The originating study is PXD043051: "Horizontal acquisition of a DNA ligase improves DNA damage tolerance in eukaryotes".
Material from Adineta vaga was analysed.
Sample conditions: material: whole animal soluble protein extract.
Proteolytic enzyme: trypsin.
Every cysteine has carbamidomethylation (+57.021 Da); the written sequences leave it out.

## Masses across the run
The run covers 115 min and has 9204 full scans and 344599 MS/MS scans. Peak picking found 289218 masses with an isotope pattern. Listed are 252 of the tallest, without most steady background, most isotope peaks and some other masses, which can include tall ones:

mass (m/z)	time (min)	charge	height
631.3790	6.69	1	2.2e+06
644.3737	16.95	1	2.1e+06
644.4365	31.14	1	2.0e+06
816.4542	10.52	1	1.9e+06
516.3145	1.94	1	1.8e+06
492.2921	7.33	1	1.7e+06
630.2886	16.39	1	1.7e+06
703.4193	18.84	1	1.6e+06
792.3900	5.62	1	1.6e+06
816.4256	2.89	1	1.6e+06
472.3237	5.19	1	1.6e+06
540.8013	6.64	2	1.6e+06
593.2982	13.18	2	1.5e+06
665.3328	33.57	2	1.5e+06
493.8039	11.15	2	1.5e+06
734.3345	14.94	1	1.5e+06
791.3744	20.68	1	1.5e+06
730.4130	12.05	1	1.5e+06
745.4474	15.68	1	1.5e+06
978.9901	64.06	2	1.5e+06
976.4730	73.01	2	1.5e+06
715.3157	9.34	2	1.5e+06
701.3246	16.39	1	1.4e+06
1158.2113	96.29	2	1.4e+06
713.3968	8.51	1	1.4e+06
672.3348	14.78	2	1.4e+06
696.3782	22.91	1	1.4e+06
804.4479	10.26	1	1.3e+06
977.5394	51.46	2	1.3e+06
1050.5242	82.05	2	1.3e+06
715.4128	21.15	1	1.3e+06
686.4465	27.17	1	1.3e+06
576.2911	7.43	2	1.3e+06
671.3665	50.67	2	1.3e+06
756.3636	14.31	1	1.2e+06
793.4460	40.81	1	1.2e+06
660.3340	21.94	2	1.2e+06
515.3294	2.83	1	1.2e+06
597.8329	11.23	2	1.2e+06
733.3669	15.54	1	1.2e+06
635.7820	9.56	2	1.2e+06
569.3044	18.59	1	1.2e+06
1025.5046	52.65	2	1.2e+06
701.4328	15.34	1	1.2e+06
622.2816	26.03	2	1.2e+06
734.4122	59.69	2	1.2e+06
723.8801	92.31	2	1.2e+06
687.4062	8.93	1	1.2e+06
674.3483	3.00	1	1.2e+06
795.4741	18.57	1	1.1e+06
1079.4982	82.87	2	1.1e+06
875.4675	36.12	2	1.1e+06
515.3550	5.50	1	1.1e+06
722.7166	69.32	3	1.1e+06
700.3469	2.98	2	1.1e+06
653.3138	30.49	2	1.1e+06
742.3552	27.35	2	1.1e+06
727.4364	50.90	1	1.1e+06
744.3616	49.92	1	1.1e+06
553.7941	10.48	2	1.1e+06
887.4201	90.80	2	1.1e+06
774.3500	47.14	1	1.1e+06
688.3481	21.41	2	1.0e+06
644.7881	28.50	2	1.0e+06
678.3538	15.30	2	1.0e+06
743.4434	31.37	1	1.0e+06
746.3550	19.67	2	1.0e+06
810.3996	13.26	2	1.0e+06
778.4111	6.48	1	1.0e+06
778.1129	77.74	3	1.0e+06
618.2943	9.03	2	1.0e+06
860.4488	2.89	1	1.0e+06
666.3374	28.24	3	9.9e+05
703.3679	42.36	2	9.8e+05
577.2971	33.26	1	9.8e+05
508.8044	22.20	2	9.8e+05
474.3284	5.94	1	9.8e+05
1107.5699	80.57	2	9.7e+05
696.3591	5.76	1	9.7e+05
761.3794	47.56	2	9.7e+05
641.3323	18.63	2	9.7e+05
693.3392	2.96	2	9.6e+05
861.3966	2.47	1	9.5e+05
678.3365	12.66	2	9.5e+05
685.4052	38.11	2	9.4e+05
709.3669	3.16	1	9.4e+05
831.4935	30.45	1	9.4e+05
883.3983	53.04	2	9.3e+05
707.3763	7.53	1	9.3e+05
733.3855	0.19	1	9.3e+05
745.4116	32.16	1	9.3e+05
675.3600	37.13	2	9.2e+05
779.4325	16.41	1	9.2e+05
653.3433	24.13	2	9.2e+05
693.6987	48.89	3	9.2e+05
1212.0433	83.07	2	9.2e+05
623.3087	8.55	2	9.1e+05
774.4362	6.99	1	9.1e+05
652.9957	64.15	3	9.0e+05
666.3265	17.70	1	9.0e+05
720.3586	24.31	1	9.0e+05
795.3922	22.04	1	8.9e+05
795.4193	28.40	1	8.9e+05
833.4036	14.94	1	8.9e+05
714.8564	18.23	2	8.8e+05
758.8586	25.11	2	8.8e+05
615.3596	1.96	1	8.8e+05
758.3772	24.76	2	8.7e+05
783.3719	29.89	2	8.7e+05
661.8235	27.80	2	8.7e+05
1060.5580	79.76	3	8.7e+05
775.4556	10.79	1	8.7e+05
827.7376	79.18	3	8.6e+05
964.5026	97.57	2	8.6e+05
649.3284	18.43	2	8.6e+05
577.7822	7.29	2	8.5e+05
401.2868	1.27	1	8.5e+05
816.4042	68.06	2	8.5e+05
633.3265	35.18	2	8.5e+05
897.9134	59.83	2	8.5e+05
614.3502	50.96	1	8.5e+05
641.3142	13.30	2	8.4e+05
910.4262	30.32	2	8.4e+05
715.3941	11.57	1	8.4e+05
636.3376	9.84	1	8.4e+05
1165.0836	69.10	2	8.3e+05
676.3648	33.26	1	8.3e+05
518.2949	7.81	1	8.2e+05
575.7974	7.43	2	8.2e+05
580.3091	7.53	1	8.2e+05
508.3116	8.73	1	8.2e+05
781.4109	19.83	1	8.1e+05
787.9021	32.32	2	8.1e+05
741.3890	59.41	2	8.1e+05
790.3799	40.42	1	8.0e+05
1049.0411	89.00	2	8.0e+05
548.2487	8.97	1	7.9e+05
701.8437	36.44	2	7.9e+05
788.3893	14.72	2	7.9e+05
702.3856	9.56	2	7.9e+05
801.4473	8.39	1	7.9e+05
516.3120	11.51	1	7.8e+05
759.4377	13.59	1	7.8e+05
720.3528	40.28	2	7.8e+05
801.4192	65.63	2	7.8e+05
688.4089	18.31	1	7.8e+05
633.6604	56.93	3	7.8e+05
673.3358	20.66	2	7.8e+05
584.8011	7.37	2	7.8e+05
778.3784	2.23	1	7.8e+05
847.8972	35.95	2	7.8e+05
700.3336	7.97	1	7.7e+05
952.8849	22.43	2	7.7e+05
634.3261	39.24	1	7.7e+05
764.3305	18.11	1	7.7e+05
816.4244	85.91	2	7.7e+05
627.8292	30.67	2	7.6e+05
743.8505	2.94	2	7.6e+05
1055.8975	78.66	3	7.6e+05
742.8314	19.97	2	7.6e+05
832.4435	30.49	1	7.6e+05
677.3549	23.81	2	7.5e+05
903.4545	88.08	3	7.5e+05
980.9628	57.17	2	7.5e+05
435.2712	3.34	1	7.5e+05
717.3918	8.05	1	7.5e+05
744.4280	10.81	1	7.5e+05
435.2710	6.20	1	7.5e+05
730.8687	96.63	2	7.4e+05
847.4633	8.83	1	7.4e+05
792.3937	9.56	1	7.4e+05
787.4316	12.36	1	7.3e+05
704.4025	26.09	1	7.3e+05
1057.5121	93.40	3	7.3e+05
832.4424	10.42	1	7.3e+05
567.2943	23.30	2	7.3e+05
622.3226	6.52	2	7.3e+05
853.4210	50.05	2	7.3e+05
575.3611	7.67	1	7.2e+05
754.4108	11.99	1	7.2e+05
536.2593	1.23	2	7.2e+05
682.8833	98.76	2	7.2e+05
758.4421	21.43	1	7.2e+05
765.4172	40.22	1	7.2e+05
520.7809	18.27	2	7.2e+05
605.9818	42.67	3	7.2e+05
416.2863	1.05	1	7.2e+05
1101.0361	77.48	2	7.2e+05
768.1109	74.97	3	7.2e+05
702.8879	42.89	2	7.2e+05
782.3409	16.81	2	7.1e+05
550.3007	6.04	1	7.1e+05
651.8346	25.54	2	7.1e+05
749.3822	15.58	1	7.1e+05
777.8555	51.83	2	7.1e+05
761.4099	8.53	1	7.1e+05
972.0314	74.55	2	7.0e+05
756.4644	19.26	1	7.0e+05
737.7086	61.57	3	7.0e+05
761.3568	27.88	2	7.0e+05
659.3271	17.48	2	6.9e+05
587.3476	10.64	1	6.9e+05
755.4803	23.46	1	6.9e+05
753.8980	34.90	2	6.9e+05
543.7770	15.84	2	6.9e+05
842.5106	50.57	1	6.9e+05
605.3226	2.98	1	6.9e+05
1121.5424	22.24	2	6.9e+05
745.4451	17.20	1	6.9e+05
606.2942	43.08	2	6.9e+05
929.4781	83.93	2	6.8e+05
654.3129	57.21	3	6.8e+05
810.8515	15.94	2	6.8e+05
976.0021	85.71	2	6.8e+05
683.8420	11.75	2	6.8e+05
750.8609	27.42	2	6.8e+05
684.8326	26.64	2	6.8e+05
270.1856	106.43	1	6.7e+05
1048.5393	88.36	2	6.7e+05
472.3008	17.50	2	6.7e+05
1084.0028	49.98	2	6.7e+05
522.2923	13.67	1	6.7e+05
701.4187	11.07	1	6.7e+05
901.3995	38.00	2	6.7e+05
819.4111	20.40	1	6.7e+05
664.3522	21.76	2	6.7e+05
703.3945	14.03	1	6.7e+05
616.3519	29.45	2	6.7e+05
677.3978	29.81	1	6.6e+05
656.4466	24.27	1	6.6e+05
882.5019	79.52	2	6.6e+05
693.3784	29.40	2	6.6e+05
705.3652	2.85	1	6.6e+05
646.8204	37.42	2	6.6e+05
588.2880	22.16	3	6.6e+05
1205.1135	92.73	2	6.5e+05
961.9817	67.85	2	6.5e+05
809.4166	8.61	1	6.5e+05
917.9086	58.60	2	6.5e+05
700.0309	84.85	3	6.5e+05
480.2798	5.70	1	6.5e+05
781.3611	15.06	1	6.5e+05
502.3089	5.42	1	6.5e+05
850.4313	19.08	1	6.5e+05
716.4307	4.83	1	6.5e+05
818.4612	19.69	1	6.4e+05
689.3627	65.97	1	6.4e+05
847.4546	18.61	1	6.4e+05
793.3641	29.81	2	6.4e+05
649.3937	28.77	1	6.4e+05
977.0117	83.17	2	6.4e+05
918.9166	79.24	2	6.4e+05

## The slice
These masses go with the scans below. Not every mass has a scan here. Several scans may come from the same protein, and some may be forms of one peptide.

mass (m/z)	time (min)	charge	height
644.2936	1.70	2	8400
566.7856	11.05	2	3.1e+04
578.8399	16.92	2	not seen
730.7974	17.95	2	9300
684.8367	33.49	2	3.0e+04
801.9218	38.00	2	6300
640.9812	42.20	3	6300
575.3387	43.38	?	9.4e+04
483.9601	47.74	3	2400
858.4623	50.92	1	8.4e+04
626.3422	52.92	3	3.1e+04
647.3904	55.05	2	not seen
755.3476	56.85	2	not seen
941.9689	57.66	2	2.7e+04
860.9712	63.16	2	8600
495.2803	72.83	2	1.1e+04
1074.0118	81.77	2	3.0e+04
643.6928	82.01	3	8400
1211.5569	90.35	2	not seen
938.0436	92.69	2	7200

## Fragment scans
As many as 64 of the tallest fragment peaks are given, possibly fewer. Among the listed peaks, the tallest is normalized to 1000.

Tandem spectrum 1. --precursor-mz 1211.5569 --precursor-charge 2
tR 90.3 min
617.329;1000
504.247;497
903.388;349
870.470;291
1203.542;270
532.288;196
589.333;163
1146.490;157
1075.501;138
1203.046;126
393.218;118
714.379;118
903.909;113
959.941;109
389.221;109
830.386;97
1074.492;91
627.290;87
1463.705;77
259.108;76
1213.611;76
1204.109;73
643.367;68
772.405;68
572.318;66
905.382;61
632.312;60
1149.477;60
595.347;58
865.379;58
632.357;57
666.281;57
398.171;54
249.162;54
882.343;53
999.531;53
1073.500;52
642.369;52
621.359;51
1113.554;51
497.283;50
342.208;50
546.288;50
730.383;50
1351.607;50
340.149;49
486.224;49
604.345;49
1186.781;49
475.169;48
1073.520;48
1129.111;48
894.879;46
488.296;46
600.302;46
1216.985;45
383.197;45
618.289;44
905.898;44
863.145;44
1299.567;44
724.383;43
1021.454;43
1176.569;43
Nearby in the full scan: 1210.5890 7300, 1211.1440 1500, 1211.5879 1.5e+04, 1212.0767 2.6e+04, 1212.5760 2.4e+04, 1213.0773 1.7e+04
Call: FQIDLPGVENYGFEGESSFMR (0.90)
Peak assignments:
617.329;1000 b_5
504.247;497 b_4
903.388;349 y_16++
870.470;291 b_8
1203.542;270 parent-NH3++ isotope
532.288;196 none
589.333;163 a_5
1146.490;157 y_10
1075.501;138 none
1203.046;126 parent-NH3++
393.218;118 none
714.379;118 b_6
903.909;113 none
959.941;109 y_17++
389.221;109 b_3
830.386;97 none
1074.492;91 none
627.290;87 y_5
1463.705;77 b_13-NH3
259.108;76 b_2-NH3
1213.611;76 none
1204.109;73 none
643.367;68 none
772.405;68 none
572.318;66 none
905.382;61 none
632.312;60 none
1149.477;60 none
595.347;58 none
865.379;58 none
632.357;57 none
666.281;57 none
398.171;54 none
249.162;54 none
882.343;53 none
999.531;53 b_9
1073.500;52 none
642.369;52 none
621.359;51 none
1113.554;51 b_10
497.283;50 none
342.208;50 none
546.288;50 none
730.383;50 none
1351.607;50 none
340.149;49 none
486.224;49 none
604.345;49 none
1186.781;49 none
475.169;48 none
1073.520;48 none
1129.111;48 none
894.879;46 y_16-NH3++
488.296;46 none
600.302;46 b_5-NH3
1216.985;45 none
383.197;45 none
618.289;44 none
905.898;44 none
863.145;44 none
1299.567;44 none
724.383;43 none
1021.454;43 none
1176.569;43 none

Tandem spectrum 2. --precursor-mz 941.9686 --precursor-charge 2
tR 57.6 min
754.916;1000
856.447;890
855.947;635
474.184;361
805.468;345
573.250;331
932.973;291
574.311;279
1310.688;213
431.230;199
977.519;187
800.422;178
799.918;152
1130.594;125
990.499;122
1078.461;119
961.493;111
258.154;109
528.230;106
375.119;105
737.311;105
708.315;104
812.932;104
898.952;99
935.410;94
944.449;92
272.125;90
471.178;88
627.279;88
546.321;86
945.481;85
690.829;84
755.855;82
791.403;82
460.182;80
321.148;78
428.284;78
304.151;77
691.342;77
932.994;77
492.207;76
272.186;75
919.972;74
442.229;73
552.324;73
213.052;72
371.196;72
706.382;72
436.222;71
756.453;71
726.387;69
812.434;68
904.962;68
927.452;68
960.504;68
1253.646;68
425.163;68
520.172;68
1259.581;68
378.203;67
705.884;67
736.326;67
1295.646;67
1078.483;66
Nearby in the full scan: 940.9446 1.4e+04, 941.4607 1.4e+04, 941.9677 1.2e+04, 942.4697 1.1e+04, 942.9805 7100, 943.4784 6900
Call: GDSDVVYGLGDTIYRPR (0.99)
Peak assignments:
754.916;1000 y_13++
856.447;890 y_15++ isotope
855.947;635 y_15++
474.184;361 b_5
805.468;345 y_6
573.250;331 b_6
932.973;291 parent-H2O++
574.311;279 y_10++
1310.688;213 y_11
431.230;199 none
977.519;187 y_8
800.422;178 none
799.918;152 none
1130.594;125 y_10-NH3
990.499;122 none
1078.461;119 b_11
961.493;111 none
258.154;109 none
528.230;106 none
375.119;105 b_4
737.311;105 none
708.315;104 none
812.932;104 y_14++ isotope
898.952;99 none
935.410;94 none
944.449;92 none
272.125;90 none
471.178;88 none
627.279;88 none
546.321;86 none
945.481;85 none
690.829;84 none
755.855;82 none
791.403;82 none
460.182;80 none
321.148;78 none
428.284;78 none
304.151;77 none
691.342;77 none
932.994;77 none
492.207;76 none
272.186;75 none
919.972;74 none
442.229;73 none
552.324;73 none
213.052;72 none
371.196;72 none
706.382;72 none
436.222;71 none
756.453;71 none
726.387;69 none
812.434;68 y_14++
904.962;68 y_16-NH3++
927.452;68 none
960.504;68 y_8-NH3
1253.646;68 none
425.163;68 none
520.172;68 none
1259.581;68 none
378.203;67 internal TIY
705.884;67 none
736.326;67 b_7
1295.646;67 none
1078.483;66 none

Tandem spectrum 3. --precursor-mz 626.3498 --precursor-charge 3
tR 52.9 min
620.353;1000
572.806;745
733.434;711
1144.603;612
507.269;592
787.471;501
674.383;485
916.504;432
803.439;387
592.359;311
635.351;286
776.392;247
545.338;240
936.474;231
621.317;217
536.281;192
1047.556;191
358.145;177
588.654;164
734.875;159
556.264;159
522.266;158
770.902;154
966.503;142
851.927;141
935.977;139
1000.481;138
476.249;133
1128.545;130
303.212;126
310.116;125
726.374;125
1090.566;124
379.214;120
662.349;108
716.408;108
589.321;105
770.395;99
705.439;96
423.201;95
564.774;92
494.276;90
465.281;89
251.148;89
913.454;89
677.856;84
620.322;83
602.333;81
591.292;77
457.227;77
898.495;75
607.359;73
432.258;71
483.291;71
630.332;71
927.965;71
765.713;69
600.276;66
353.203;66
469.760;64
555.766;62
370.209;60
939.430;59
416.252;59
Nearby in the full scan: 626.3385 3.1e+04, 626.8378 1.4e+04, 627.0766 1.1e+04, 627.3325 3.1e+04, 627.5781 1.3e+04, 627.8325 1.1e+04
Call: LHQQLIPMELELEKR (0.99)
Peak assignments:
620.353;1000 b_5
572.806;745 y_9++
733.434;711 b_6
1144.603;612 y_9
507.269;592 b_4
787.471;501 y_6
674.383;485 y_5
916.504;432 y_7
803.439;387 none
592.359;311 a_5
635.351;286 none
776.392;247 none
545.338;240 y_4
936.474;231 none
621.317;217 none
536.281;192 none
1047.556;191 y_8
358.145;177 internal PME
588.654;164 y_14+++
734.875;159 none
556.264;159 none
522.266;158 none
770.902;154 none
966.503;142 none
851.927;141 none
935.977;139 none
1000.481;138 none
476.249;133 none
1128.545;130 none
303.212;126 y_2
310.116;125 none
726.374;125 none
1090.566;124 b_9
379.214;120 b_3
662.349;108 none
716.408;108 b_6-NH3
589.321;105 none
770.395;99 none
705.439;96 a_6
423.201;95 none
564.774;92 none
494.276;90 none
465.281;89 none
251.148;89 b_2
913.454;89 none
677.856;84 none
620.322;83 none
602.333;81 b_10++
591.292;77 none
457.227;77 none
898.495;75 y_7-H2O
607.359;73 none
432.258;71 y_3
483.291;71 internal QQLI
630.332;71 none
927.965;71 none
765.713;69 none
600.276;66 none
353.203;66 none
469.760;64 none
555.766;62 none
370.209;60 internal QQL
939.430;59 none
416.252;59 none

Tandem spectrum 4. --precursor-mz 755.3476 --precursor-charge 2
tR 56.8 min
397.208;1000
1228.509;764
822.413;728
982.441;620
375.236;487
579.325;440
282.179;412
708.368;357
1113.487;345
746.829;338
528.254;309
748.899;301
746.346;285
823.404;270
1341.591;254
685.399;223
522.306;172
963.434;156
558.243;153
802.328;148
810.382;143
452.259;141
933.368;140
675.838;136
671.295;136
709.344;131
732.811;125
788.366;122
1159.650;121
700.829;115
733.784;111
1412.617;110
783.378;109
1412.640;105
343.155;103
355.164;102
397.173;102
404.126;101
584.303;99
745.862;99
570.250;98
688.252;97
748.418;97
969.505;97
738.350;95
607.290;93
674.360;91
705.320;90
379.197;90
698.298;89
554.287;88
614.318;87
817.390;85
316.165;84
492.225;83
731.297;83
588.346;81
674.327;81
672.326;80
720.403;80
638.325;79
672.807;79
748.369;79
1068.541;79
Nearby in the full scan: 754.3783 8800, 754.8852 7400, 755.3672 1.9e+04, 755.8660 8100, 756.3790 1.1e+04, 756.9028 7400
Call: PAIDMCNEGFSIR (0.99)
Peak assignments:
397.208;1000 b_4
1228.509;764 y_10
822.413;728 y_7
982.441;620 y_8
375.236;487 y_3
579.325;440 y_5
282.179;412 b_3
708.368;357 y_6
1113.487;345 y_9
746.829;338 parent-NH3++
528.254;309 b_5
748.899;301 none
746.346;285 parent-H2O++
823.404;270 none
1341.591;254 y_11
685.399;223 none
522.306;172 y_4
963.434;156 none
558.243;153 none
802.328;148 b_7
810.382;143 none
452.259;141 none
933.368;140 none
675.838;136 none
671.295;136 y_11++
709.344;131 none
732.811;125 none
788.366;122 none
1159.650;121 none
700.829;115 none
733.784;111 none
1412.617;110 none
783.378;109 none
1412.640;105 y_12
343.155;103 none
355.164;102 none
397.173;102 none
404.126;101 internal CNE
584.303;99 none
745.862;99 none
570.250;98 none
688.252;97 none
748.418;97 none
969.505;97 none
738.350;95 none
607.290;93 none
674.360;91 none
705.320;90 none
379.197;90 b_4-H2O
698.298;89 y_12-NH3++
554.287;88 none
614.318;87 none
817.390;85 none
316.165;84 none
492.225;83 none
731.297;83 none
588.346;81 none
674.327;81 none
672.326;80 none
720.403;80 none
638.325;79 none
672.807;79 none
748.369;79 none
1068.541;79 none

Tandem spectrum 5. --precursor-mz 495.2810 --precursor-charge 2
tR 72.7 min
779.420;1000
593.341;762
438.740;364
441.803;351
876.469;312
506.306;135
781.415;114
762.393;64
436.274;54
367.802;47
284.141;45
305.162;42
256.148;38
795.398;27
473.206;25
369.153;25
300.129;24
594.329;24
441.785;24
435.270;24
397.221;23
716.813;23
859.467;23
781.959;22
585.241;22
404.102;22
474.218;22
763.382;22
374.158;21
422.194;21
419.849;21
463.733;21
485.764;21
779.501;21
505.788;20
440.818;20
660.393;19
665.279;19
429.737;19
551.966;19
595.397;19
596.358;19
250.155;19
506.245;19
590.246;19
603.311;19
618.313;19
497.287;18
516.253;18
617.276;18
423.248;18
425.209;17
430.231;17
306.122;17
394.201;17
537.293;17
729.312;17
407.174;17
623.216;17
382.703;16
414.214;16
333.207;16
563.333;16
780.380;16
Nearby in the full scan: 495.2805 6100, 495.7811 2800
Call: LPWSALFR (0.95)
Peak assignments:
779.420;1000 y_6
593.341;762 y_5
438.740;364 y_7++
441.803;351 none
876.469;312 y_7
506.306;135 y_4
781.415;114 none
762.393;64 y_6-NH3
436.274;54 none
367.802;47 none
284.141;45 internal PW
305.162;42 y_2-NH3
256.148;38 none
795.398;27 none
473.206;25 none
369.153;25 none
300.129;24 none
594.329;24 none
441.785;24 none
435.270;24 y_3
397.221;23 b_3
716.813;23 none
859.467;23 none
781.959;22 none
585.241;22 none
404.102;22 none
474.218;22 none
763.382;22 none
374.158;21 none
422.194;21 none
419.849;21 none
463.733;21 none
485.764;21 none
779.501;21 none
505.788;20 none
440.818;20 none
660.393;19 none
665.279;19 none
429.737;19 y_7-H2O++
551.966;19 none
595.397;19 none
596.358;19 none
250.155;19 none
506.245;19 none
590.246;19 none
603.311;19 none
618.313;19 none
497.287;18 none
516.253;18 none
617.276;18 none
423.248;18 none
425.209;17 none
430.231;17 y_7-NH3++
306.122;17 none
394.201;17 none
537.293;17 none
729.312;17 none
407.174;17 none
623.216;17 none
382.703;16 none
414.214;16 none
333.207;16 none
563.333;16 none
780.380;16 none

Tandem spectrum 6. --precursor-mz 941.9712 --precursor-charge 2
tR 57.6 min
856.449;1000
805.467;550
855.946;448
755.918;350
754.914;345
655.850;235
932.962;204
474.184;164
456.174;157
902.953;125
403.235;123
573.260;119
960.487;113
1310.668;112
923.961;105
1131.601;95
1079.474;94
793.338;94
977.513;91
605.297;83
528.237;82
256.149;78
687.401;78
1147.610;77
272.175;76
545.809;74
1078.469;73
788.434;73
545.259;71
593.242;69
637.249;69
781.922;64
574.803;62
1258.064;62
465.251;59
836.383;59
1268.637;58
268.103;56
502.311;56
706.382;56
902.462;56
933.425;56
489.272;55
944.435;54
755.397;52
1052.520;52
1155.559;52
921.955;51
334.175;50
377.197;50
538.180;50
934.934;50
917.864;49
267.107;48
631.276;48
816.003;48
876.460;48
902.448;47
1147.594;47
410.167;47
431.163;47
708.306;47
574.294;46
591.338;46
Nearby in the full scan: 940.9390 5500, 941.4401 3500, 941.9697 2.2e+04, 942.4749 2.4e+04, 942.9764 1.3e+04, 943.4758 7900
Same precursor as scan 2 and at about the same time. Shared peaks include that scan's b_5, b_6, b_11, y_6, y_8, y_11, y_13++ and y_15++.
Call: GDSDVVYGLGDTIYRPR (0.99)
Peak assignments:
856.449;1000 none
805.467;550 y_6
855.946;448 y_15++
755.918;350 none
754.914;345 y_13++
655.850;235 y_11++
932.962;204 parent-H2O++
474.184;164 b_5
456.174;157 b_5-H2O
902.953;125 none
403.235;123 none
573.260;119 b_6
960.487;113 y_8-NH3
1310.668;112 y_11
923.961;105 none
1131.601;95 none
1079.474;94 b_11 isotope
793.338;94 b_8
977.513;91 y_8
605.297;83 none
528.237;82 none
256.149;78 none
687.401;78 y_5-NH3
1147.610;77 y_10
272.175;76 y_2
545.809;74 y_9++
1078.469;73 b_11
788.434;73 y_6-NH3
545.259;71 a_6
593.242;69 none
637.249;69 none
781.922;64 none
574.803;62 none
1258.064;62 none
465.251;59 none
836.383;59 none
1268.637;58 none
268.103;56 none
502.311;56 none
706.382;56 none
902.462;56 none
933.425;56 none
489.272;55 none
944.435;54 none
755.397;52 none
1052.520;52 none
1155.559;52 none
921.955;51 none
334.175;50 internal YGL
377.197;50 none
538.180;50 none
934.934;50 none
917.864;49 none
267.107;48 none
631.276;48 none
816.003;48 none
876.460;48 none
902.448;47 none
1147.594;47 none
410.167;47 none
431.163;47 none
708.306;47 none
574.294;46 none
591.338;46 y_4

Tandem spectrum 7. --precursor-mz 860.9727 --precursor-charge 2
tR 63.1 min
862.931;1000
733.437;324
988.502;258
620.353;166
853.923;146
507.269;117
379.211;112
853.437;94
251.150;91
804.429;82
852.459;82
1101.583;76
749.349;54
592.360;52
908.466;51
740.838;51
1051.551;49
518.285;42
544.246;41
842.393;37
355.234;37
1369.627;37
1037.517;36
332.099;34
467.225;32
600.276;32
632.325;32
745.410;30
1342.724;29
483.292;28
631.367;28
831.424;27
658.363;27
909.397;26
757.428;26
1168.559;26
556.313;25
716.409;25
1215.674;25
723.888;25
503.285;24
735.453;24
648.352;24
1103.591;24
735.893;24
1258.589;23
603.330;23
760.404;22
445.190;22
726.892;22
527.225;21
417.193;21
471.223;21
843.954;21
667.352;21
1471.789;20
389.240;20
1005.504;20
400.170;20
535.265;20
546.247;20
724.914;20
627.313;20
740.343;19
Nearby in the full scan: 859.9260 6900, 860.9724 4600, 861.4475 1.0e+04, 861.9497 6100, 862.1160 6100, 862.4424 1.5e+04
Relative to scan 3, this peptide measures about 156.10 Da lighter. The peaks in common include scan 3's b_2, b_3, b_4, b_5 and b_6. Shifted by that mass: that scan's y_4 to 389.24 (y_3 here), y_5 to 518.29 (y_4 here), y_6 to 631.37 (y_5 here), y_7 to 760.40 (y_6 here), y_9 to 988.50 (y_8 here).
Call: LHQQLIPMELELEK (0.99)
Peak assignments:
862.931;1000 none
733.437;324 b_6
988.502;258 y_8
620.353;166 b_5
853.923;146 none
507.269;117 b_4
379.211;112 b_3
853.437;94 none
251.150;91 b_2
804.429;82 y_13++
852.459;82 parent-NH3++
1101.583;76 y_9
749.349;54 none
592.360;52 a_5
908.466;51 none
740.838;51 none
1051.551;49 none
518.285;42 y_4
544.246;41 none
842.393;37 none
355.234;37 internal QLI
1369.627;37 none
1037.517;36 none
332.099;34 none
467.225;32 none
600.276;32 none
632.325;32 none
745.410;30 none
1342.724;29 y_11
483.292;28 internal QQLI
631.367;28 y_5
831.424;27 none
658.363;27 none
909.397;26 none
757.428;26 none
1168.559;26 none
556.313;25 none
716.409;25 b_6-NH3
1215.674;25 none
723.888;25 none
503.285;24 none
735.453;24 none
648.352;24 none
1103.591;24 none
735.893;24 y_12++
1258.589;23 none
603.330;23 b_5-NH3
760.404;22 y_6
445.190;22 none
726.892;22 y_12-H2O++
527.225;21 none
417.193;21 none
471.223;21 none
843.954;21 none
667.352;21 none
1471.789;20 none
389.240;20 y_3
1005.504;20 none
400.170;20 none
535.265;20 none
546.247;20 none
724.914;20 none
627.313;20 none
740.343;19 none

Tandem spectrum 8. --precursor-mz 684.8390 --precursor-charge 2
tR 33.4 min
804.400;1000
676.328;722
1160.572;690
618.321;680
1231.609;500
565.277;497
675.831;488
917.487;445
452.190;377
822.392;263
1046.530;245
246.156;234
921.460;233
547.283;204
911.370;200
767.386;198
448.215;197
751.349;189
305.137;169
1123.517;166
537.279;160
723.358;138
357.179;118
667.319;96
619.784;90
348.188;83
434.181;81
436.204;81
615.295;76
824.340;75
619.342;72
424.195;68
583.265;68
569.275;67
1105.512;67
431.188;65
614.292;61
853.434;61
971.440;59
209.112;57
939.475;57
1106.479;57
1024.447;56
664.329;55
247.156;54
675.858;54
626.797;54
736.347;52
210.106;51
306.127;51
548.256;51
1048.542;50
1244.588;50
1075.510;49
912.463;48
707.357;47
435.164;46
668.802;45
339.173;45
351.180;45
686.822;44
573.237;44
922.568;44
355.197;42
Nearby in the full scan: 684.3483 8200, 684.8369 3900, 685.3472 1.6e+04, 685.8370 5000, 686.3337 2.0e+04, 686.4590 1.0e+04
Call: HANELWAVSDAR (0.99)
Peak assignments:
804.400;1000 y_7
676.328;722 parent-NH3++
1160.572;690 y_10
618.321;680 y_6
1231.609;500 y_11
565.277;497 b_5
675.831;488 parent-H2O++
917.487;445 y_8
452.190;377 b_4
822.392;263 b_7
1046.530;245 y_9
246.156;234 y_2
921.460;233 b_8
547.283;204 y_5
911.370;200 none
767.386;198 none
448.215;197 y_4
751.349;189 b_6
305.137;169 b_3-H2O
1123.517;166 b_10
537.279;160 a_5
723.358;138 a_6
357.179;118 internal NEL
667.319;96 none
619.784;90 none
348.188;83 none
434.181;81 b_4-H2O
436.204;81 none
615.295;76 none
824.340;75 none
619.342;72 none
424.195;68 a_4
583.265;68 none
569.275;67 none
1105.512;67 b_10-H2O
431.188;65 y_4-NH3
614.292;61 none
853.434;61 none
971.440;59 none
209.112;57 none
939.475;57 none
1106.479;57 none
1024.447;56 none
664.329;55 none
247.156;54 none
675.858;54 none
626.797;54 none
736.347;52 none
210.106;51 none
306.127;51 none
548.256;51 none
1048.542;50 none
1244.588;50 none
1075.510;49 none
912.463;48 none
707.357;47 none
435.164;46 b_4-NH3
668.802;45 none
339.173;45 none
351.180;45 none
686.822;44 none
573.237;44 none
922.568;44 none
355.197;42 none

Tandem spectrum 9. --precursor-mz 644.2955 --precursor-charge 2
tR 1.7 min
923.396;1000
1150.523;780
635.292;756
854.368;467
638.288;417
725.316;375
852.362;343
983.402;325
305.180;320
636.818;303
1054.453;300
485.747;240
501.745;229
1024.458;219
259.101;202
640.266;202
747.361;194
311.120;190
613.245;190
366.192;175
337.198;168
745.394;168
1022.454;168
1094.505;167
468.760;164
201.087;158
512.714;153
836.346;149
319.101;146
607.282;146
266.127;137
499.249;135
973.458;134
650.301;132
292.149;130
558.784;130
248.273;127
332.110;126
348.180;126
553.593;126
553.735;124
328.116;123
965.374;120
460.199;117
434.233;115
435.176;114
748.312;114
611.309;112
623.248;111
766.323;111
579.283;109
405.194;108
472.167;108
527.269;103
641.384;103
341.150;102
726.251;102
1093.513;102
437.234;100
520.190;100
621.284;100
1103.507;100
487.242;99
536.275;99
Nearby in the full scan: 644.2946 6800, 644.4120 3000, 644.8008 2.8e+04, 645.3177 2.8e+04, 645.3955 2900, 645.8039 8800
Call: HGAVASDSEEASK (0.99)
Peak assignments:
923.396;1000 y_9
1150.523;780 y_12
635.292;756 parent-H2O++
854.368;467 b_9
638.288;417 b_7
725.316;375 b_8
852.362;343 y_8
983.402;325 b_10
305.180;320 y_3
636.818;303 none
1054.453;300 b_11
485.747;240 none
501.745;229 none
1024.458;219 none
259.101;202 none
640.266;202 none
747.361;194 none
311.120;190 none
613.245;190 none
366.192;175 none
337.198;168 none
745.394;168 none
1022.454;168 y_10
1094.505;167 none
468.760;164 none
201.087;158 internal EA
512.714;153 none
836.346;149 b_9-H2O
319.101;146 none
607.282;146 none
266.127;137 b_3
499.249;135 none
973.458;134 none
650.301;132 y_6
292.149;130 none
558.784;130 none
248.273;127 none
332.110;126 internal DSE
348.180;126 none
553.593;126 none
553.735;124 none
328.116;123 none
965.374;120 none
460.199;117 none
434.233;115 y_4
435.176;114 none
748.312;114 y_7-NH3
611.309;112 none
623.248;111 none
766.323;111 none
579.283;109 none
405.194;108 none
472.167;108 none
527.269;103 none
641.384;103 none
341.150;102 none
726.251;102 none
1093.513;102 y_11
437.234;100 none
520.190;100 none
621.284;100 none
1103.507;100 none
487.242;99 none
536.275;99 none

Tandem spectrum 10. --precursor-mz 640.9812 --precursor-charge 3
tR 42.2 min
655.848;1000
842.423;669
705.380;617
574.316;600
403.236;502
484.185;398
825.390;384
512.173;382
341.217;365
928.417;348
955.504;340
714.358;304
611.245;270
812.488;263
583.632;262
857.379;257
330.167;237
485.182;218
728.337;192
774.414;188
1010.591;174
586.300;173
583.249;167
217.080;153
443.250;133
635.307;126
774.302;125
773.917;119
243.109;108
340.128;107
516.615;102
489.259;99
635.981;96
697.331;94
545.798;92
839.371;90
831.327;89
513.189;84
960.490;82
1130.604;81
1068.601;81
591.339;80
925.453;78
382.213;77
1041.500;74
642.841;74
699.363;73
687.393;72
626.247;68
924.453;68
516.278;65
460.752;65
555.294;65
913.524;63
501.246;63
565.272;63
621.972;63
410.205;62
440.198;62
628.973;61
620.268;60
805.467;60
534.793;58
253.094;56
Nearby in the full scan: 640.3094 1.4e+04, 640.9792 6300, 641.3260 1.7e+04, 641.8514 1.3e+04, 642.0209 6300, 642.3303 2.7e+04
Call: GDSDHVYGLGDTIYRPR (0.99)
Peak assignments:
655.848;1000 y_11++
842.423;669 none
705.380;617 y_12++
574.316;600 y_10++
403.236;502 y_6++
484.185;398 none
825.390;384 b_15++
512.173;382 b_5
341.217;365 none
928.417;348 none
955.504;340 none
714.358;304 none
611.245;270 b_6
812.488;263 none
583.632;262 y_15+++
857.379;257 none
330.167;237 internal DTI
485.182;218 none
728.337;192 none
774.414;188 y_13++ isotope
1010.591;174 none
586.300;173 none
583.249;167 a_6
217.080;153 internal DT
443.250;133 none
635.307;126 parent-NH3+++
774.302;125 b_7
773.917;119 y_13++
243.109;108 none
340.128;107 internal SDH
516.615;102 none
489.259;99 y_8++
635.981;96 none
697.331;94 none
545.798;92 y_9++
839.371;90 none
831.327;89 b_8
513.189;84 none
960.490;82 y_8-NH3
1130.604;81 y_10-NH3
1068.601;81 none
591.339;80 y_4
925.453;78 none
382.213;77 none
1041.500;74 none
642.841;74 none
699.363;73 none
687.393;72 y_5-NH3
626.247;68 none
924.453;68 none
516.278;65 none
460.752;65 y_7++
555.294;65 none
913.524;63 none
501.246;63 none
565.272;63 none
621.972;63 y_16+++
410.205;62 none
440.198;62 none
628.973;61 none
620.268;60 none
805.467;60 y_6
534.793;58 none
253.094;56 internal DH

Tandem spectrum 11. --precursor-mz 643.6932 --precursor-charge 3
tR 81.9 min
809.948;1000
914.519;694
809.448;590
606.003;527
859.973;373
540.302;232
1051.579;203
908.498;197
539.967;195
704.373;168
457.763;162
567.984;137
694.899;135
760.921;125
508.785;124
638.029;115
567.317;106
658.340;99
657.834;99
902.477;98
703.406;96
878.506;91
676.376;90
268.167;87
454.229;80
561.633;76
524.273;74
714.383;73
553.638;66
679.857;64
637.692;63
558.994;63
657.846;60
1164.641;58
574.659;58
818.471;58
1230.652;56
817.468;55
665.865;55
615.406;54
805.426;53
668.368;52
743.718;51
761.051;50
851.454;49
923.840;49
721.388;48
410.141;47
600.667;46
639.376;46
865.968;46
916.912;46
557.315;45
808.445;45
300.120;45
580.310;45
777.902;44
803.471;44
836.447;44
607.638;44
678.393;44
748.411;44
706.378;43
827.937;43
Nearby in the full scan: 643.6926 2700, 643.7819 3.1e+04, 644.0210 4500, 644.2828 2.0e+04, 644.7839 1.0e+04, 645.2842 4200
Call: unidentified

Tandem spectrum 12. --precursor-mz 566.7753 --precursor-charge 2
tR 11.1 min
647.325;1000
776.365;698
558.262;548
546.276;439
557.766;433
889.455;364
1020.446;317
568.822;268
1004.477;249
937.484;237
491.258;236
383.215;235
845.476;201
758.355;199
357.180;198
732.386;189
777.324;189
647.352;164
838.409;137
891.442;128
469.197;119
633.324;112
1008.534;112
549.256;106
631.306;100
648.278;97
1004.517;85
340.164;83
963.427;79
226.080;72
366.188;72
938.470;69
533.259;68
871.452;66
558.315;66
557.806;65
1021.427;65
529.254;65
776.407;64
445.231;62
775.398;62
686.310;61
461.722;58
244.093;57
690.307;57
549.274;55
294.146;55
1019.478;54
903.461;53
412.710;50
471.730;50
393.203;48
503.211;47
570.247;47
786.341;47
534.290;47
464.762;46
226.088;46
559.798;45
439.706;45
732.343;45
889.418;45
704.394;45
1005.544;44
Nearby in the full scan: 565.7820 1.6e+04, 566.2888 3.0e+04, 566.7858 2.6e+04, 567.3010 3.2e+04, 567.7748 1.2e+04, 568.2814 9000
Call: QDLETYHAR (0.99)
Peak assignments:
647.325;1000 y_5
776.365;698 y_6
558.262;548 parent-NH3++
546.276;439 y_4
557.766;433 parent-H2O++
889.455;364 y_7
1020.446;317 none
568.822;268 none
1004.477;249 y_8
937.484;237 none
491.258;236 none
383.215;235 y_3
845.476;201 none
758.355;199 y_6-H2O
357.180;198 b_3
732.386;189 none
777.324;189 none
647.352;164 none
838.409;137 none
891.442;128 none
469.197;119 b_4-NH3
633.324;112 none
1008.534;112 none
549.256;106 none
631.306;100 none
648.278;97 none
1004.517;85 none
340.164;83 none
963.427;79 none
226.080;72 b_2-H2O
366.188;72 y_3-NH3
938.470;69 none
533.259;68 none
871.452;66 y_7-H2O
558.315;66 none
557.806;65 none
1021.427;65 none
529.254;65 y_4-NH3
776.407;64 none
445.231;62 y_7++
775.398;62 none
686.310;61 none
461.722;58 none
244.093;57 b_2
690.307;57 none
549.274;55 none
294.146;55 none
1019.478;54 none
903.461;53 none
412.710;50 none
471.730;50 none
393.203;48 none
503.211;47 none
570.247;47 b_5-NH3
786.341;47 none
534.290;47 none
464.762;46 none
226.088;46 none
559.798;45 none
439.706;45 none
732.343;45 none
889.418;45 none
704.394;45 none
1005.544;44 none

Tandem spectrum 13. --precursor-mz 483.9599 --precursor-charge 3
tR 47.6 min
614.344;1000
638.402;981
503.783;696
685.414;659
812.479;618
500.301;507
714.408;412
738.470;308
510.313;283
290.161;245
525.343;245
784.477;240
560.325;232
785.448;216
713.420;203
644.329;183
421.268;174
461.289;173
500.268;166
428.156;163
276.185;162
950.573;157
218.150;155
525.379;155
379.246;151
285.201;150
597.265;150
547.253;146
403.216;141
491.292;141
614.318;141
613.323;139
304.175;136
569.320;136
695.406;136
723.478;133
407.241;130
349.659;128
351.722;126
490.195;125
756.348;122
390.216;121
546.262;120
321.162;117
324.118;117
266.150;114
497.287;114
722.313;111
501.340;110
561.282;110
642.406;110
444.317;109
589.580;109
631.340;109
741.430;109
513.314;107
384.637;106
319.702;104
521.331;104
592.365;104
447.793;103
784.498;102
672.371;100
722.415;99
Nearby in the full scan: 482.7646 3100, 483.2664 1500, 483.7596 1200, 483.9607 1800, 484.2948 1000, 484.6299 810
Call: RFPVNVVHGLLAK (0.99)
Peak assignments:
614.344;1000 b_5
638.402;981 y_6
503.783;696 b_9++
685.414;659 a_6
812.479;618 b_7
500.301;507 b_4
714.408;412 none
738.470;308 none
510.313;283 none
290.161;245 none
525.343;245 none
784.477;240 none
560.325;232 b_10++
785.448;216 none
713.420;203 b_6
644.329;183 none
421.268;174 none
461.289;173 none
500.268;166 none
428.156;163 none
276.185;162 a_2
950.573;157 y_9
218.150;155 y_2
525.379;155 none
379.246;151 none
285.201;150 none
597.265;150 none
547.253;146 none
403.216;141 none
491.292;141 none
614.318;141 none
613.323;139 none
304.175;136 b_2
569.320;136 none
695.406;136 b_6-H2O
723.478;133 none
407.241;130 internal VHGL
349.659;128 none
351.722;126 none
490.195;125 none
756.348;122 none
390.216;121 none
546.262;120 none
321.162;117 none
324.118;117 none
266.150;114 none
497.287;114 none
722.313;111 none
501.340;110 y_5
561.282;110 none
642.406;110 none
444.317;109 y_4
589.580;109 none
631.340;109 none
741.430;109 none
513.314;107 none
384.637;106 none
319.702;104 y_6++
521.331;104 none
592.365;104 none
447.793;103 none
784.498;102 none
672.371;100 none
722.415;99 none

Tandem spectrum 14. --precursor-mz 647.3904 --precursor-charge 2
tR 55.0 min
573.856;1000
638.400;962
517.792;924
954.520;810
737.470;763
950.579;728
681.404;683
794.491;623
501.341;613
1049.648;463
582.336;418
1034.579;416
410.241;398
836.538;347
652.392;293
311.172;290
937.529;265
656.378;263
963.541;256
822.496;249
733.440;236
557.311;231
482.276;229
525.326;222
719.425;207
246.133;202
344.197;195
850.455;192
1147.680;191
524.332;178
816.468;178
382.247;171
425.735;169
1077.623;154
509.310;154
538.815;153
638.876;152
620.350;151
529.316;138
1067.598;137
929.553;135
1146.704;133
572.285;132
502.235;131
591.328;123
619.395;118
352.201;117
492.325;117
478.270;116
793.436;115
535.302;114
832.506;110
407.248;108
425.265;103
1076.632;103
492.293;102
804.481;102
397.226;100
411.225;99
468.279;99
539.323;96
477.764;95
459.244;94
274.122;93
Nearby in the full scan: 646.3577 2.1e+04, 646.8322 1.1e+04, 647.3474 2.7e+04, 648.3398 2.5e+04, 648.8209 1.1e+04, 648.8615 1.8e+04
Relative to scan 13, this peptide measures about 156.09 Da lighter. Shared peaks include scan 13's y_5, y_6 and y_9. Moved by the same mass, divided by the ion's charge: scan 13's b_7 to 656.38 (b_6 here), b_9++ to 425.74 (b_8++ here), b_10++ to 482.28 (b_9++ here).
Call: FPVNVVHGLLAK (0.99)
Peak assignments:
573.856;1000 y_11++
638.400;962 y_6
517.792;924 none
954.520;810 none
737.470;763 y_7
950.579;728 y_9
681.404;683 none
794.491;623 none
501.341;613 y_5
1049.648;463 y_10
582.336;418 none
1034.579;416 none
410.241;398 internal PVNV
836.538;347 y_8
652.392;293 none
311.172;290 internal PVN
937.529;265 none
656.378;263 b_6
963.541;256 b_9
822.496;249 none
733.440;236 none
557.311;231 b_5
482.276;229 b_9++
525.326;222 y_10++
719.425;207 none
246.133;202 none
344.197;195 b_3
850.455;192 b_8
1147.680;191 b_11
524.332;178 none
816.468;178 none
382.247;171 none
425.735;169 b_8++
1077.623;154 none
509.310;154 internal PVNVV
538.815;153 b_10++
638.876;152 parent-NH3++
620.350;151 none
529.316;138 a_5
1067.598;137 none
929.553;135 none
1146.704;133 y_11
572.285;132 none
502.235;131 none
591.328;123 none
619.395;118 none
352.201;117 none
492.325;117 none
478.270;116 none
793.436;115 b_7
535.302;114 none
832.506;110 none
407.248;108 none
425.265;103 none
1076.632;103 b_10
492.293;102 none
804.481;102 none
397.226;100 b_7++
411.225;99 none
468.279;99 none
539.323;96 none
477.764;95 none
459.244;94 none
274.122;93 none
Another precursor seems to contribute: DLICIVAQVHK (2+), giving b_4 = 502.24 | y_5 = 582.34 | y_6 = 681.40 | y_7 = 794.49 | y_8 = 954.52

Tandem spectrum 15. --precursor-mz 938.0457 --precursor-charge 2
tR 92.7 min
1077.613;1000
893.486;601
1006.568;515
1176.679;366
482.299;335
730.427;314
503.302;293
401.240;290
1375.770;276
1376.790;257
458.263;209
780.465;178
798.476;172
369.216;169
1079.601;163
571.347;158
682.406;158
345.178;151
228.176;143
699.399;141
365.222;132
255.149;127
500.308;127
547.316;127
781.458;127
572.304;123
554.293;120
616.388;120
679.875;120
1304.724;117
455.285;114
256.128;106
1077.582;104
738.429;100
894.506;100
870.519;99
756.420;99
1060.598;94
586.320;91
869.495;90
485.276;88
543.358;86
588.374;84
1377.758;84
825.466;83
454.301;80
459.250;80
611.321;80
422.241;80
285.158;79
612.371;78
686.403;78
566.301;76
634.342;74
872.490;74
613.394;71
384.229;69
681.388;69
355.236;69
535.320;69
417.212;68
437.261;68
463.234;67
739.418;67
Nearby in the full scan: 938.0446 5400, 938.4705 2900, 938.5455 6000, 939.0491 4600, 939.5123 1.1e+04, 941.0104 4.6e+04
Call: IISSVAQVAIYNLWLGK (0.99)
Peak assignments:
1077.613;1000 y_9
893.486;601 y_7
1006.568;515 y_8
1176.679;366 y_10
482.299;335 b_5-H2O
730.427;314 y_6
503.302;293 y_4
401.240;290 b_4
1375.770;276 y_12
1376.790;257 none
458.263;209 none
780.465;178 b_8-H2O
798.476;172 b_8
369.216;169 none
1079.601;163 none
571.347;158 b_6
682.406;158 none
345.178;151 internal SSVA
228.176;143 none
699.399;141 b_7
365.222;132 none
255.149;127 none
500.308;127 b_5
547.316;127 none
781.458;127 b_8-NH3
572.304;123 none
554.293;120 none
616.388;120 y_5
679.875;120 y_12-NH3++
1304.724;117 y_11
455.285;114 none
256.128;106 none
1077.582;104 none
738.429;100 none
894.506;100 none
870.519;99 none
756.420;99 none
1060.598;94 y_9-NH3
586.320;91 none
869.495;90 b_9
485.276;88 none
543.358;86 none
588.374;84 none
1377.758;84 none
825.466;83 none
454.301;80 none
459.250;80 none
611.321;80 none
422.241;80 none
285.158;79 none
612.371;78 none
686.403;78 none
566.301;76 none
634.342;74 none
872.490;74 y_16-H2O++
613.394;71 none
384.229;69 none
681.388;69 b_7-H2O
355.236;69 none
535.320;69 none
417.212;68 none
437.261;68 none
463.234;67 none
739.418;67 none

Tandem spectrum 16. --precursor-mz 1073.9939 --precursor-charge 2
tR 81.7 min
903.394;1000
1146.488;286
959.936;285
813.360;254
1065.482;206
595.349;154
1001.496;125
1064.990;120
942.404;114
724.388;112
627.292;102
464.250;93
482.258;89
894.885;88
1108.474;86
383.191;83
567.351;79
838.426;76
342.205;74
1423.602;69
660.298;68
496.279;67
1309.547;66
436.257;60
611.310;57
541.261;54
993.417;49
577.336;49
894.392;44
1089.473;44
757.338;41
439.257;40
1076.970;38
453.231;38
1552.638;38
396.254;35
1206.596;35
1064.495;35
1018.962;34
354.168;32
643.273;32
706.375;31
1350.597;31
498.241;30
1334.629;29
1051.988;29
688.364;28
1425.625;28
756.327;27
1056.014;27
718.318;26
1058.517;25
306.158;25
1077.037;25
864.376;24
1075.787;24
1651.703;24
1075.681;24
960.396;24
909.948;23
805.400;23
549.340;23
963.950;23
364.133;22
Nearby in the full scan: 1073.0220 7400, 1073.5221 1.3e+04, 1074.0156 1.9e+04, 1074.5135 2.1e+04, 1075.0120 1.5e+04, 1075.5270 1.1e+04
Against scan 1, this peptide measures about 275.13 Da lighter. Recurring here: that scan's y_5, y_10, y_16++ and y_17++. Moved by the same mass: scan 1's b_5 to 342.21 (b_3 here), b_6 to 439.26 (b_4 here), b_8 to 595.35 (b_6 here), b_9 to 724.39 (b_7 here), b_10 to 838.43 (b_8 here).
Call: IDLPGVENYGFEGESSFMR (0.99)
Peak assignments:
903.394;1000 y_16++
1146.488;286 y_10
959.936;285 y_17++
813.360;254 y_7
1065.482;206 parent-NH3++
595.349;154 b_6
1001.496;125 b_9
1064.990;120 parent-H2O++
942.404;114 y_8
724.388;112 b_7
627.292;102 y_5
464.250;93 none
482.258;89 none
894.885;88 y_16-NH3++
1108.474;86 none
383.191;83 internal DLPG
567.351;79 a_6
838.426;76 b_8
342.205;74 b_3
1423.602;69 y_12
660.298;68 internal PGVENY
496.279;67 b_5
1309.547;66 y_11
436.257;60 none
611.310;57 none
541.261;54 none
993.417;49 none
577.336;49 b_6-H2O
894.392;44 y_16-H2O++
1089.473;44 y_9
757.338;41 none
439.257;40 b_4
1076.970;38 none
453.231;38 y_3
1552.638;38 y_13
396.254;35 none
1206.596;35 none
1064.495;35 none
1018.962;34 none
354.168;32 none
643.273;32 none
706.375;31 b_7-H2O
1350.597;31 none
498.241;30 none
1334.629;29 b_12
1051.988;29 none
688.364;28 none
1425.625;28 none
756.327;27 y_6
1056.014;27 none
718.318;26 none
1058.517;25 b_10
306.158;25 y_2
1077.037;25 none
864.376;24 none
1075.787;24 none
1651.703;24 y_14
1075.681;24 none
960.396;24 none
909.948;23 none
805.400;23 none
549.340;23 none
963.950;23 none
364.133;22 none

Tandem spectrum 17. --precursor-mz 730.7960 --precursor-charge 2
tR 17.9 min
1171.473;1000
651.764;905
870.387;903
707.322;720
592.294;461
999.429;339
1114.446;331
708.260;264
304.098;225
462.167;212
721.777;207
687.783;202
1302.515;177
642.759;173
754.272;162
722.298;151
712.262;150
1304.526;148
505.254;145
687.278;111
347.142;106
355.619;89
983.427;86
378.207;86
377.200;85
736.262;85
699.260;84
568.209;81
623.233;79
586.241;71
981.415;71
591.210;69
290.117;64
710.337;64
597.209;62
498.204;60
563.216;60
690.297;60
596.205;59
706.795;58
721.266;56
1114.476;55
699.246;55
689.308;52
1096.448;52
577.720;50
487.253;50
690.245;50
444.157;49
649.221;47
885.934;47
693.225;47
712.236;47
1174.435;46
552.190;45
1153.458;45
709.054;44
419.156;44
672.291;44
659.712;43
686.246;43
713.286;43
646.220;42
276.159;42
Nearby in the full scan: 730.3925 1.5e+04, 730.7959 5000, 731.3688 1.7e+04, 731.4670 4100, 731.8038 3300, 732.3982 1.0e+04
Call: SAMGDEYDSQTEK (0.99)
Peak assignments:
1171.473;1000 y_10
651.764;905 y_11++
870.387;903 y_7
707.322;720 y_6
592.294;461 y_5
999.429;339 y_8
1114.446;331 y_9
708.260;264 none
304.098;225 internal MGD
462.167;212 b_5
721.777;207 none
687.783;202 none
1302.515;177 y_11
642.759;173 y_11-H2O++
754.272;162 b_7
722.298;151 none
712.262;150 none
1304.526;148 none
505.254;145 none
687.278;111 y_12++
347.142;106 b_4
355.619;89 none
983.427;86 none
378.207;86 none
377.200;85 y_3
736.262;85 b_7-H2O
699.260;84 none
568.209;81 none
623.233;79 none
586.241;71 y_10++
981.415;71 y_8-H2O
591.210;69 b_6
290.117;64 b_3
710.337;64 none
597.209;62 none
498.204;60 none
563.216;60 a_6
690.297;60 y_6-NH3
596.205;59 none
706.795;58 none
721.266;56 none
1114.476;55 none
699.246;55 none
689.308;52 y_6-H2O
1096.448;52 y_9-H2O
577.720;50 y_10-NH3++
487.253;50 y_4-H2O
690.245;50 none
444.157;49 b_5-H2O
649.221;47 none
885.934;47 none
693.225;47 none
712.236;47 none
1174.435;46 none
552.190;45 none
1153.458;45 y_10-H2O
709.054;44 none
419.156;44 none
672.291;44 none
659.712;43 none
686.246;43 none
713.286;43 none
646.220;42 none
276.159;42 y_2

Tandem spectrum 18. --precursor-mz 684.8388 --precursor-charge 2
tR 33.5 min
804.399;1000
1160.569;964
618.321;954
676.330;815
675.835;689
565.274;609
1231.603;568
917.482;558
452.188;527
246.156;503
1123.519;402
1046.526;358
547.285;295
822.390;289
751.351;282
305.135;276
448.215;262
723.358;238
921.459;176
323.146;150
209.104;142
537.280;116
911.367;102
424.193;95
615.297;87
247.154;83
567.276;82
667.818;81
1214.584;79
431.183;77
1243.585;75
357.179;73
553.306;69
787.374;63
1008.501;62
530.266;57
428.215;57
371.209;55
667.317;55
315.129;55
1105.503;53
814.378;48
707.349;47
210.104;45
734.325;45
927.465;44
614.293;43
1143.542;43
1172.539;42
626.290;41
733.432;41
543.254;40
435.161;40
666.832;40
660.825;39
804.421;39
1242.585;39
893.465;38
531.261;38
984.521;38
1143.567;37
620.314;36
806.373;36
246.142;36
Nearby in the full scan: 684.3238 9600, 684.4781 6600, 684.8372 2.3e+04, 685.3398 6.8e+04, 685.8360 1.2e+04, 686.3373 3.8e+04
Same precursor as scan 8 and at about the same time. Recurring here: that scan's y_4, y_5, y_6, y_7, y_8, y_9, y_10 and y_11.
Call: HANELWAVSDAR (0.99)
Peak assignments:
804.399;1000 y_7
1160.569;964 y_10
618.321;954 y_6
676.330;815 parent-NH3++
675.835;689 parent-H2O++
565.274;609 b_5
1231.603;568 y_11
917.482;558 y_8
452.188;527 b_4
246.156;503 y_2
1123.519;402 b_10
1046.526;358 y_9
547.285;295 y_5
822.390;289 b_7
751.351;282 b_6
305.135;276 b_3-H2O
448.215;262 y_4
723.358;238 a_6
921.459;176 b_8
323.146;150 b_3
209.104;142 b_2
537.280;116 a_5
911.367;102 none
424.193;95 a_4
615.297;87 none
247.154;83 none
567.276;82 none
667.818;81 none
1214.584;79 y_11-NH3
431.183;77 y_4-NH3
1243.585;75 none
357.179;73 internal NEL
553.306;69 none
787.374;63 y_7-NH3
1008.501;62 b_9
530.266;57 none
428.215;57 internal ANEL
371.209;55 internal LWA
667.317;55 none
315.129;55 internal ANE
1105.503;53 b_10-H2O
814.378;48 none
707.349;47 none
210.104;45 none
734.325;45 b_6-NH3
927.465;44 none
614.293;43 none
1143.542;43 y_10-NH3
1172.539;42 none
626.290;41 none
733.432;41 none
543.254;40 internal NELW
435.161;40 b_4-NH3
666.832;40 none
660.825;39 none
804.421;39 none
1242.585;39 none
893.465;38 a_8
531.261;38 none
984.521;38 none
1143.567;37 none
620.314;36 none
806.373;36 none
246.142;36 none

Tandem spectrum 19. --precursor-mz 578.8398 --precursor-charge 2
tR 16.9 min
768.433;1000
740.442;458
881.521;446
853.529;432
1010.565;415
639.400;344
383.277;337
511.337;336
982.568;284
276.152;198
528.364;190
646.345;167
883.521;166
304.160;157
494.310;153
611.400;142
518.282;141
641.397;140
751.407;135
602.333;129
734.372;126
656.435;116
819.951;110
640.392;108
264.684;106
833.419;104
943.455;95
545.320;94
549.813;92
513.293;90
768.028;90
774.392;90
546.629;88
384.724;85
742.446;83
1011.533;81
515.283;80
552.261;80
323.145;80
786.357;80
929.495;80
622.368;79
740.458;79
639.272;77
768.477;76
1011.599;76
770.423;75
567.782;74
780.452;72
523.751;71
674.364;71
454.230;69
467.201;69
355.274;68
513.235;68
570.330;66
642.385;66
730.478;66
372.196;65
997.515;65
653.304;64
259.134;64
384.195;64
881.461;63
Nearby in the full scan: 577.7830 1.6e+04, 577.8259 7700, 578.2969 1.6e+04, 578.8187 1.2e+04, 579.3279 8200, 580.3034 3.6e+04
Call: RLLQQEIEK (0.99)
Peak assignments:
768.433;1000 b_6
740.442;458 a_6
881.521;446 b_7
853.529;432 a_7
1010.565;415 b_8
639.400;344 b_5
383.277;337 b_3
511.337;336 b_4
982.568;284 y_8-H2O
276.152;198 y_2
528.364;190 none
646.345;167 y_5
883.521;166 none
304.160;157 none
494.310;153 b_4-NH3
611.400;142 a_5
518.282;141 y_4
641.397;140 none
751.407;135 b_6-NH3
602.333;129 none
734.372;126 none
656.435;116 none
819.951;110 none
640.392;108 none
264.684;106 none
833.419;104 none
943.455;95 none
545.320;94 none
549.813;92 none
513.293;90 none
768.028;90 none
774.392;90 y_6
546.629;88 none
384.724;85 b_6++
742.446;83 none
1011.533;81 none
515.283;80 none
552.261;80 none
323.145;80 none
786.357;80 none
929.495;80 none
622.368;79 b_5-NH3
740.458;79 none
639.272;77 none
768.477;76 none
1011.599;76 none
770.423;75 none
567.782;74 none
780.452;72 none
523.751;71 none
674.364;71 none
454.230;69 none
467.201;69 none
355.274;68 none
513.235;68 none
570.330;66 parent-NH3++
642.385;66 none
730.478;66 none
372.196;65 none
997.515;65 none
653.304;64 none
259.134;64 none
384.195;64 none
881.461;63 none

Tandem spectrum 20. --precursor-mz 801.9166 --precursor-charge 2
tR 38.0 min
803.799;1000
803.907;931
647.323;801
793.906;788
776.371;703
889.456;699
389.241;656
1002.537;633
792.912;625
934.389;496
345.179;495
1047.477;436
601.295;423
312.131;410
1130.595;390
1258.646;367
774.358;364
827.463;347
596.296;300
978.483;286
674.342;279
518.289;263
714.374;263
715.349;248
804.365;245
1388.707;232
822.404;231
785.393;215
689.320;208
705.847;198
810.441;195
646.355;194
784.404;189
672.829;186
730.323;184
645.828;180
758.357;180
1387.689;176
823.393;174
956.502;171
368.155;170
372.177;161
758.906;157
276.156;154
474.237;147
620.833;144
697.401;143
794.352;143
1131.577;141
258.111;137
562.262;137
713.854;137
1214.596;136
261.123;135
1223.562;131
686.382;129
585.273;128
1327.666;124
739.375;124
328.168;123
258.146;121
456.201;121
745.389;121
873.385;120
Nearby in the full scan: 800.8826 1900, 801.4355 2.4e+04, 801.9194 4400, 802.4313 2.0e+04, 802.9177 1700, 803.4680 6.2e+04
Call: SKEQQLLEQ[Deamidated]EIEK (0.98)
Peak assignments:
803.799;1000 none
803.907;931 none
647.323;801 y_5
793.906;788 none
776.371;703 y_6
889.456;699 y_7
389.241;656 y_3
1002.537;633 y_8
792.912;625 parent-H2O++
934.389;496 none
345.179;495 b_3
1047.477;436 none
601.295;423 b_5
312.131;410 none
1130.595;390 y_9
1258.646;367 y_10
774.358;364 none
827.463;347 b_7
596.296;300 none
978.483;286 none
674.342;279 none
518.289;263 y_4
714.374;263 b_6
715.349;248 none
804.365;245 none
1388.707;232 none
822.404;231 none
785.393;215 none
689.320;208 none
705.847;198 none
810.441;195 b_7-NH3
646.355;194 none
784.404;189 none
672.829;186 none
730.323;184 none
645.828;180 none
758.357;180 y_6-H2O
1387.689;176 y_11
823.393;174 none
956.502;171 b_8
368.155;170 none
372.177;161 internal LEQ[Deamidated]
758.906;157 none
276.156;154 y_2
474.237;147 none
620.833;144 y_10-H2O++
697.401;143 none
794.352;143 none
1131.577;141 none
258.111;137 internal EQ
562.262;137 none
713.854;137 none
1214.596;136 b_10
261.123;135 none
1223.562;131 none
686.382;129 a_6
585.273;128 none
1327.666;124 b_11
739.375;124 none
328.168;123 none
258.146;121 y_2-H2O
456.201;121 b_4-NH3
745.389;121 none
873.385;120 none

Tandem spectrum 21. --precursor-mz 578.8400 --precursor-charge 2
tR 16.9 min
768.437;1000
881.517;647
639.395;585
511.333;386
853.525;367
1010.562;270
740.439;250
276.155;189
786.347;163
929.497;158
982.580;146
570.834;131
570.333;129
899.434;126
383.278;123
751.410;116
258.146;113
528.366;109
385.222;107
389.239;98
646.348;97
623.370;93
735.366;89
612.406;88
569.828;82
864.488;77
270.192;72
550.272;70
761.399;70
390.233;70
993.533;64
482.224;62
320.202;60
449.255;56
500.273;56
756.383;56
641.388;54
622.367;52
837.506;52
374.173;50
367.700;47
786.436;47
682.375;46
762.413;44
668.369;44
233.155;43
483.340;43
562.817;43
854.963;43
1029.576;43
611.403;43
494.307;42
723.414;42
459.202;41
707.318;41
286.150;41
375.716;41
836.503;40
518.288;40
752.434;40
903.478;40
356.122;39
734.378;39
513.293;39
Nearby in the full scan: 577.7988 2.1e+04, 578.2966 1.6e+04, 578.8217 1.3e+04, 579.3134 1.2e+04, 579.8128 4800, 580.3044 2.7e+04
Same precursor as scan 19 and at about the same time. Recurring here: that scan's b_4, b_5, b_6, b_7, b_8, y_2, y_4 and y_5.
Call: RLLQQEIEK (0.99)
Peak assignments:
768.437;1000 b_6
881.517;647 b_7
639.395;585 b_5
511.333;386 b_4
853.525;367 a_7
1010.562;270 b_8
740.439;250 a_6
276.155;189 y_2
786.347;163 none
929.497;158 none
982.580;146 none
570.834;131 parent-NH3++ isotope
570.333;129 parent-NH3++
899.434;126 none
383.278;123 b_3
751.410;116 b_6-NH3
258.146;113 y_2-H2O
528.366;109 none
385.222;107 none
389.239;98 y_3
646.348;97 y_5
623.370;93 none
735.366;89 none
612.406;88 none
569.828;82 parent-H2O++
864.488;77 b_7-NH3
270.192;72 b_2
550.272;70 none
761.399;70 none
390.233;70 none
993.533;64 b_8-NH3
482.224;62 none
320.202;60 b_5++
449.255;56 none
500.273;56 y_4-H2O
756.383;56 y_6-H2O
641.388;54 none
622.367;52 b_5-NH3
837.506;52 none
374.173;50 none
367.700;47 none
786.436;47 none
682.375;46 none
762.413;44 none
668.369;44 none
233.155;43 none
483.340;43 a_4
562.817;43 none
854.963;43 none
1029.576;43 none
611.403;43 a_5
494.307;42 b_4-NH3
723.414;42 none
459.202;41 none
707.318;41 none
286.150;41 none
375.716;41 b_6-H2O++
836.503;40 none
518.288;40 y_4
752.434;40 none
903.478;40 none
356.122;39 none
734.378;39 none
513.293;39 none

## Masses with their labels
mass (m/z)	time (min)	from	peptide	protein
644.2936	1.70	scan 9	HGAVASDSEEASK	a variant or close relative of Uncharacterized protein (A0A814HMX0)
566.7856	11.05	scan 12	QDLETYHAR	a variant or close relative of Uncharacterized protein (A0A814HMX0)
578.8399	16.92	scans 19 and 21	RLLQQEIEK	a variant or close relative of Uncharacterized protein (A0A814HMX0)
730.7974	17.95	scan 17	SAMGDEYDSQTEK	Uncharacterized protein (A0A814HMX0)
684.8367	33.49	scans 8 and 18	HANELWAVSDAR	Uncharacterized protein (A0A814HMX0)
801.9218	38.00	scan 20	SKEQQLLEQ[Deamidated]EIEK	Uncharacterized protein (A0A814HMX0)
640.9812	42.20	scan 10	GDSDHVYGLGDTIYRPR	Uncharacterized protein (A0A814HMX0)
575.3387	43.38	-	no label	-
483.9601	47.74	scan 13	RFPVNVVHGLLAK	Uncharacterized protein (A0A814HMX0)
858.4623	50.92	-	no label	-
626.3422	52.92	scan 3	LHQQLIPMELELEKR	Uncharacterized protein (A0A814HMX0)
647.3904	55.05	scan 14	FPVNVVHGLLAK	Uncharacterized protein (A0A814HMX0)
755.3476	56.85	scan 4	PAIDMCNEGFSIR	Uncharacterized protein (A0A814HMX0)
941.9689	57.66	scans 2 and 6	GDSDVVYGLGDTIYRPR	a variant or close relative of Uncharacterized protein (A0A814HMX0)
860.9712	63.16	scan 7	LHQQLIPMELELEK	Uncharacterized protein (A0A814HMX0)
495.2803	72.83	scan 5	LPWSALFR	a variant or close relative of Uncharacterized protein (A0A814HMX0)
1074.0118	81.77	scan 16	IDLPGVENYGFEGESSFMR	Uncharacterized protein (A0A814HMX0)
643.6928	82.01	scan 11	no label	-
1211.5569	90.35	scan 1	FQIDLPGVENYGFEGESSFMR	Uncharacterized protein (A0A814HMX0)
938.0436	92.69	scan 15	IISSVAQVAIYNLWLGK	Uncharacterized protein (A0A814HMX0)

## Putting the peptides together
- Scans 1, 2, 3, 4, 5, 6, 7, 8, 9, 10, 12, 13, 14, 15, 16, 17, 18, 19, 20 and 21: 17 peptides of Uncharacterized protein (EDS130_LOCUS13575, A0A814HMX0, Adineta ricciae) or of its close relatives.